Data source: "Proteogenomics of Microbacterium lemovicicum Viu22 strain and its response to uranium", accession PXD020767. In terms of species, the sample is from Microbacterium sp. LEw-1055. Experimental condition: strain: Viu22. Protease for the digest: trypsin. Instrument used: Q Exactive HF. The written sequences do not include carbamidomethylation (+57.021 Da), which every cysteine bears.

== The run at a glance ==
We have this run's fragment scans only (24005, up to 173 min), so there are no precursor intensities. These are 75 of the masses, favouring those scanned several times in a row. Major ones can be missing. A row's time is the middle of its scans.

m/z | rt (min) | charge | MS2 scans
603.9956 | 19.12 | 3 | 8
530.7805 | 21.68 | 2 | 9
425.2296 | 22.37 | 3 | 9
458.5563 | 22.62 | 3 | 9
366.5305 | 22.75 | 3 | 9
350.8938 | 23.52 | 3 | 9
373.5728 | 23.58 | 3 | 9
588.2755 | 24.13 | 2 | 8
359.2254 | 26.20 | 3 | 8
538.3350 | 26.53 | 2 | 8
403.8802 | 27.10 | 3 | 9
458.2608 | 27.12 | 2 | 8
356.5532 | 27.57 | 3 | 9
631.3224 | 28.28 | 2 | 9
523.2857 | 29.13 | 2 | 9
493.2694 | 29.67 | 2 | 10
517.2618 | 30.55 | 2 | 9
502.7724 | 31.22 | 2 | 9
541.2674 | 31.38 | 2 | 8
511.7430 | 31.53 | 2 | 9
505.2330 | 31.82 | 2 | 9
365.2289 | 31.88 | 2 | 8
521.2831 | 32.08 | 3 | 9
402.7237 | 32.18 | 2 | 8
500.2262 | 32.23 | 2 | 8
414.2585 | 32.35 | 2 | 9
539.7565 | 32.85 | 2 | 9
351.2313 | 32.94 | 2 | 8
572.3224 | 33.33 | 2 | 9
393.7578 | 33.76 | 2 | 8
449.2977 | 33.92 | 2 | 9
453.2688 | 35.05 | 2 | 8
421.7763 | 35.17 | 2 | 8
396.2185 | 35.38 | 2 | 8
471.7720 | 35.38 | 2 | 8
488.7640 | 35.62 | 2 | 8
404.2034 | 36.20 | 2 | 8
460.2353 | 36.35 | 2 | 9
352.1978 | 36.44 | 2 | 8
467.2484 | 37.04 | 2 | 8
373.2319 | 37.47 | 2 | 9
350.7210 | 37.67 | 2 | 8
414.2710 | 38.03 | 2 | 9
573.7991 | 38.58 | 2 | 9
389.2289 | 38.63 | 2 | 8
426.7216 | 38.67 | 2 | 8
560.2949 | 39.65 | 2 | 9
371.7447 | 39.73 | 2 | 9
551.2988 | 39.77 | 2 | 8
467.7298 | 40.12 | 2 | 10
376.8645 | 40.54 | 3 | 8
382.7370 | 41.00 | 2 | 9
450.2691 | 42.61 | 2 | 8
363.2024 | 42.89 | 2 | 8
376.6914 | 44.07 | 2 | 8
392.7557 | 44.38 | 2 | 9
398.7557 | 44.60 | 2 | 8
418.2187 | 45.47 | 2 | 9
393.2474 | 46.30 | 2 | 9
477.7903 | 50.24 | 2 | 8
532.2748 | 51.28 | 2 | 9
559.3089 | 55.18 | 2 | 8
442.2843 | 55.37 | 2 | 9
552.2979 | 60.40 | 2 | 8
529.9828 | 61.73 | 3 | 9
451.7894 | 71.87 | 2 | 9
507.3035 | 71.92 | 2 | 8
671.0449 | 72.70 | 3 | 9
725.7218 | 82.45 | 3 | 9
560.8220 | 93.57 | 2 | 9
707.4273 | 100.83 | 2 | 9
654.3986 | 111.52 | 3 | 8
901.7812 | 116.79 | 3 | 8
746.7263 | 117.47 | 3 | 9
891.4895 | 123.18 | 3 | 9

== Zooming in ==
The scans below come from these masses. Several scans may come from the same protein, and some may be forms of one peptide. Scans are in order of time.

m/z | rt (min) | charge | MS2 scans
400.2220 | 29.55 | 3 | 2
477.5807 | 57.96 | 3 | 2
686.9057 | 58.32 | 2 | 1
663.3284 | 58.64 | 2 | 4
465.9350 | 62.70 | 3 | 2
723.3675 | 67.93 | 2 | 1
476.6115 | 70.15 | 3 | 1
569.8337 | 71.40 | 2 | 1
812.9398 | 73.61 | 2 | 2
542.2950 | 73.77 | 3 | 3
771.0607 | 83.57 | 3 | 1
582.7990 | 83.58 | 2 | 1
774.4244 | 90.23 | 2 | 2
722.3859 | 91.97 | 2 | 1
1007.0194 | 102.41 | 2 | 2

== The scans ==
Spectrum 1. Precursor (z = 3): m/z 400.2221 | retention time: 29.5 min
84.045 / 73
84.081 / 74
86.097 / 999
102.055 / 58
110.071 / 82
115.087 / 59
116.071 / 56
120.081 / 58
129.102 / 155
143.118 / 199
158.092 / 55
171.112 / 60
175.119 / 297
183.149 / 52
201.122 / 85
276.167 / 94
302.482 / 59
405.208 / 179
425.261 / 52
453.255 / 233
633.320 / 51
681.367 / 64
Ions assigned: no ion series assigned
Best match: no confident match

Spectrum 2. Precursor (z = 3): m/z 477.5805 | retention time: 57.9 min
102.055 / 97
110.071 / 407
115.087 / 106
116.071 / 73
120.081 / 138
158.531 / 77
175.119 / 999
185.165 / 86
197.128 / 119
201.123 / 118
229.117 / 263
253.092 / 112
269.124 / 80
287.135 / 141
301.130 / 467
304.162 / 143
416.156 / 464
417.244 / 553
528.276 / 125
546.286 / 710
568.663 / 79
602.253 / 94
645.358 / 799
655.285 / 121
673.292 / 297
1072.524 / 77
Ions assigned: 102.06 = imm E | 110.07 = imm H | 175.12 = y1+ | 201.12 = internal VE-CO | 229.12 = internal VE | 253.09 = internal HD | 287.14 = y2-NH3+ | 301.13 = b2+ | 304.16 = y2+ | 416.16 = b3+ | 417.24 = y3+ | 528.28 = y4-H2O+ | 546.29 = y4+ | 602.25 = b5+ | 645.36 = y5+ | 655.29 = b6-H2O+ | 673.29 = b6+
Best match: YHDVSAIVELER
Estimated confidence: confident

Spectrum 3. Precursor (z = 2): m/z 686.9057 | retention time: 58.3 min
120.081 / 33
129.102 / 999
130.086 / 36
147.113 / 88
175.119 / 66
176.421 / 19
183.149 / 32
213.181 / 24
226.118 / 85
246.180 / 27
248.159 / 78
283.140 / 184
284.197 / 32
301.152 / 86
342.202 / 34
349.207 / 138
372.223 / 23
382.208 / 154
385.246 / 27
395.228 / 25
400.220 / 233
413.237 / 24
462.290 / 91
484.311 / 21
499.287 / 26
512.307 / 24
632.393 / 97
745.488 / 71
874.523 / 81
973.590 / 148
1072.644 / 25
Ions assigned: 129.10 = y1-H2O+ | 130.09 = y1-NH3+ | 147.11 = y1+ | 248.16 = y2+ | 283.14 = b3-H2O+ | 284.20 = internal LGL | 301.15 = b3+ | 342.20 = internal VEL | 349.21 = y3+ | 372.22 = a4+ | 382.21 = b4-H2O+ | 385.25 = internal GLIT | 400.22 = b4+ | 413.24 = internal ELGL | 462.29 = y4+ | 499.29 = b5+ | 632.39 = y6+ | 745.49 = y7+ | 874.52 = y8+ | 973.59 = y9+ | 1072.64 = y10+
Best match: GDKVVELGLITTK
Estimated confidence: confident

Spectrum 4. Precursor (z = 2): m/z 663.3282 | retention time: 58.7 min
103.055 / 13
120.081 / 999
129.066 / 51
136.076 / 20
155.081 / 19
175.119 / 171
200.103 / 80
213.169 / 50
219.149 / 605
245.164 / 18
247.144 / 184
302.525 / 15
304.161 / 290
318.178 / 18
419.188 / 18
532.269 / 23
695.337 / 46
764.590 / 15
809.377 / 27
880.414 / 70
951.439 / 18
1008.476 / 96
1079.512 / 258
Ions assigned: 120.08 = imm F | 129.07 = internal AG | 136.08 = imm Y | 175.12 = y1+ | 200.10 = internal AGA | 219.15 = a2+ | 247.14 = b2+ | 304.16 = y2+ | 318.18 = b3+ | 419.19 = y3+ | 532.27 = y4+ | 695.34 = y5+ | 809.38 = y6+ | 880.41 = y7+ | 1008.48 = y9+ | 1079.51 = y10+
Best match: FVAGAANYLDER
Estimated confidence: confident

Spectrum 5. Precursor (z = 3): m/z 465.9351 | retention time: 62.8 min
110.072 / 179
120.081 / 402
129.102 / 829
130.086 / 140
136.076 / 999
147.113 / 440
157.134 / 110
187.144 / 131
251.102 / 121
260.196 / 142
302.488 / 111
Ions assigned: 120.08 = imm F | 129.10 = y1-H2O+ | 130.09 = y1-NH3+ | 136.08 = imm Y | 147.11 = y1+ | 187.14 = y3++ | 260.20 = y2+
Best match: [Acetyl]-KLTDYFNVLLK
Estimated confidence: leaning
Protein: Nucleotidyltransferase (PWF71_12325, A0AAJ5SHZ2, Microbacterium maritypicum), if the peptide is right

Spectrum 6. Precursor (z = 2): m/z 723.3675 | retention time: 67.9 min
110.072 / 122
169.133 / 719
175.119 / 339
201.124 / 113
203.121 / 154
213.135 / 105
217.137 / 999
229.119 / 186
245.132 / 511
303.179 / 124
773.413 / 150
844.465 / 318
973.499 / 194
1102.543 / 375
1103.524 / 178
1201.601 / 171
Ions assigned: 175.12 = y1+ | 201.12 = internal VE-CO | 217.14 = a2+ | 229.12 = internal VE | 245.13 = b2+ | 303.18 = y3+ | 773.41 = y7+ | 844.47 = y8+ | 973.50 = y9+ | 1102.54 = y10+ | 1201.60 = y11+
Best match: IMVEEAEVIEGAR
Estimated confidence: confident

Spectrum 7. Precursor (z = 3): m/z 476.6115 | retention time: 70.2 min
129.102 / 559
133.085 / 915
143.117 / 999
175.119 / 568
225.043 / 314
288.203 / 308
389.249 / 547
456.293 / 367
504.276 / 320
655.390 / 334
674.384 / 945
Ions assigned: 175.12 = y1+ | 288.20 = y2+ | 389.25 = y3+ | 504.28 = y4+ | 674.38 = y6+
Best match: KALDIGGVGLDTLR
Estimated confidence: fairly confident

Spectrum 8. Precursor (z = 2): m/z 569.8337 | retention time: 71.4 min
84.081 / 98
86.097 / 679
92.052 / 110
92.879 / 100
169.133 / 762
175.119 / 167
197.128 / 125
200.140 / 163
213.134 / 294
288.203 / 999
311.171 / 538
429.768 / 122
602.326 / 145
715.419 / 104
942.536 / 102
Ions assigned: 86.10 = imm L/I | 169.13 = a2+ | 175.12 = y1+ | 197.13 = b2+ | 288.20 = y2+ | 311.17 = b3+ | 602.33 = y6+ | 942.54 = y9+
Best match: PVNLLGAADIR
Estimated confidence: confident

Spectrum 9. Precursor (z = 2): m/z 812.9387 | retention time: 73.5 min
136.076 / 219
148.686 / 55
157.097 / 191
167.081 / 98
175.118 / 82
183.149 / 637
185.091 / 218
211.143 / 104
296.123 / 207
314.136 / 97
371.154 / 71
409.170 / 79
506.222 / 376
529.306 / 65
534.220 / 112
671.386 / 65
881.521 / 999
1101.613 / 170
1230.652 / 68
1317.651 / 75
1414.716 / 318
Ions assigned: 136.08 = imm Y | 157.10 = internal PS-CO | 167.08 = internal PS-H2O | 175.12 = y1+ | 183.15 = a2+ | 185.09 = internal PS | 211.14 = b2+ | 296.12 = internal PSE-H2O | 314.14 = internal PSE | 371.15 = internal PSEG | 529.31 = y5+ | 534.22 = internal PSEGY | 671.39 = y7+ | 881.52 = y9+ | 1101.61 = y11+ | 1230.65 = y12+ | 1414.72 = y14+
Best match: PIPSEGYPLAAAVSPR
Estimated confidence: fairly confident

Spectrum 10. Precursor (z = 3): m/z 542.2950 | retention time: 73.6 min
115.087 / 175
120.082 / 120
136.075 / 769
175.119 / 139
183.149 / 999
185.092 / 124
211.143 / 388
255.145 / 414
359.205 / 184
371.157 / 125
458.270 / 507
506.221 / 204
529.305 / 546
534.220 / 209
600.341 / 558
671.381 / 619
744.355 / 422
Same neutral mass as scan 9, at another charge and at about the same time. Shared peaks include that scan's b2+, y1+, y5+ and y7+.
Ions assigned: 136.08 = imm Y | 175.12 = y1+ | 183.15 = a2+ | 185.09 = internal PS | 211.14 = b2+ | 255.15 = y2-NH3+ | 359.21 = y3+ | 371.16 = internal PSEG | 458.27 = y4+ | 529.31 = y5+ | 534.22 = internal PSEGY | 600.34 = y6+ | 671.38 = y7+ | 744.36 = b7+
Best match: PIPSEGYPLAAAVSPR
Estimated confidence: confident

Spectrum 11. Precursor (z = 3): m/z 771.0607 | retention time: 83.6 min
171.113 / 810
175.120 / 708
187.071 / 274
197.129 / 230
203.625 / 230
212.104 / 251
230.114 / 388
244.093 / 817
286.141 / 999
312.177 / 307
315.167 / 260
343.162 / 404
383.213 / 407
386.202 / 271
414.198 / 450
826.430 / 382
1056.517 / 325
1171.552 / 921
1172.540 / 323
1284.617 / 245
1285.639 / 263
Ions assigned: 171.11 = b2+ | 175.12 = y1+ | 187.07 = internal AD | 212.10 = internal TQ-H2O | 230.11 = internal TQ | 244.09 = internal DAG | 286.14 = b3+ | 312.18 = y2+ | 343.16 = internal DAGV | 383.21 = y3+ | 386.20 = a5+ | 414.20 = b5+ | 826.43 = y7+ | 1056.52 = y9+ | 1171.55 = y10+ | 1284.62 = y11+
Best match: VADAGVIATTQLDTEGSWLAHR
Estimated confidence: fairly confident

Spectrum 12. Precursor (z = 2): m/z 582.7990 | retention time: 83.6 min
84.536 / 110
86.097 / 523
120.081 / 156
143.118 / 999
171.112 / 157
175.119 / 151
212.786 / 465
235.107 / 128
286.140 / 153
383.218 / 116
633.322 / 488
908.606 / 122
Ions assigned: 86.10 = imm L/I | 120.08 = imm F | 143.12 = a2+ | 171.11 = b2+ | 175.12 = y1+ | 286.14 = b3+ | 633.32 = y5+
Best match: GIDFVSELER
Estimated confidence: fairly confident

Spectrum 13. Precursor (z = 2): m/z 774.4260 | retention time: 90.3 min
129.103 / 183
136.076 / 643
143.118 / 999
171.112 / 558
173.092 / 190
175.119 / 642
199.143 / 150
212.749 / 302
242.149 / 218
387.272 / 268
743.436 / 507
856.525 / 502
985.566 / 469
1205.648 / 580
Ions assigned: 136.08 = imm Y | 143.12 = a2+ | 171.11 = b2+ | 173.09 = internal AT | 175.12 = y1+ | 242.15 = b3+ | 387.27 = y3+ | 743.44 = y6+ | 856.53 = y7+ | 985.57 = y8+ | 1205.65 = y10+
Best match: GLATGYEIQIDLVR
Estimated confidence: confident

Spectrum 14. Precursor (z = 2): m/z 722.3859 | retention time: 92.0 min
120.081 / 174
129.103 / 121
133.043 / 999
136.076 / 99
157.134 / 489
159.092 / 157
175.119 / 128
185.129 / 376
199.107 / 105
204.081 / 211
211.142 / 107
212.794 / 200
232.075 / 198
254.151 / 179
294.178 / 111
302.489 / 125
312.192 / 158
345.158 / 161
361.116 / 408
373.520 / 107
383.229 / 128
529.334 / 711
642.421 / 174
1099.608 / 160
Ions assigned: 129.10 = y1-H2O+ | 133.04 = imm C(cam) | 157.13 = a2+ | 159.09 = imm W | 185.13 = b2+ | 312.19 = internal LPT | 345.16 = b3+ | 361.12 = internal CAE | 383.23 = internal PTIA | 529.33 = y5+ | 642.42 = y6+ | 1099.61 = y10+
Best match: ALCAEAWLPTIAK
Estimated confidence: fairly confident

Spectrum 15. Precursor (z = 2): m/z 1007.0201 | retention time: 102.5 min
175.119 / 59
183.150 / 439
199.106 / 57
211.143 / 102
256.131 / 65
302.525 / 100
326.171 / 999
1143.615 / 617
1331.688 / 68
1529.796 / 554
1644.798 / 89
Ions assigned: 175.12 = y1+ | 183.15 = internal PI-CO | 199.11 = internal PT | 211.14 = internal PI | 256.13 = b3+ | 326.17 = internal PID | 1143.62 = y10+ | 1331.69 = y12+ | 1529.80 = y14+ | 1644.80 = y15+
Best match: SAPIDPTSTPAWSELTALR
Estimated confidence: fairly confident

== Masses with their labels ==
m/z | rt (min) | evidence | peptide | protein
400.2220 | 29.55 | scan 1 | unknown | -
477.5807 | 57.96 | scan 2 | YHDVSAIVELER | -
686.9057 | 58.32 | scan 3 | GDKVVELGLITTK | -
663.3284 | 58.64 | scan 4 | FVAGAANYLDER | -
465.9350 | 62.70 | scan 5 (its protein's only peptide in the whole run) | [Acetyl]-KLTDYFNVLLK (uncertain) | Nucleotidyltransferase (A0AAJ5SHZ2), if the peptide is right (rests on one peptide)
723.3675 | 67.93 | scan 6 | IMVEEAEVIEGAR | -
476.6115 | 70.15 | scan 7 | KALDIGGVGLDTLR | -
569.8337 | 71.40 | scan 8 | PVNLLGAADIR | -
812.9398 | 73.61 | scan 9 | PIPSEGYPLAAAVSPR | -
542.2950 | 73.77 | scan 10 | PIPSEGYPLAAAVSPR | -
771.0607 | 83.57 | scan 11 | VADAGVIATTQLDTEGSWLAHR | -
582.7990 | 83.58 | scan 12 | GIDFVSELER | -
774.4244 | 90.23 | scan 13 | GLATGYEIQIDLVR | -
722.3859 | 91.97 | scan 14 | ALCAEAWLPTIAK | -
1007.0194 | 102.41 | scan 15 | SAPIDPTSTPAWSELTALR | -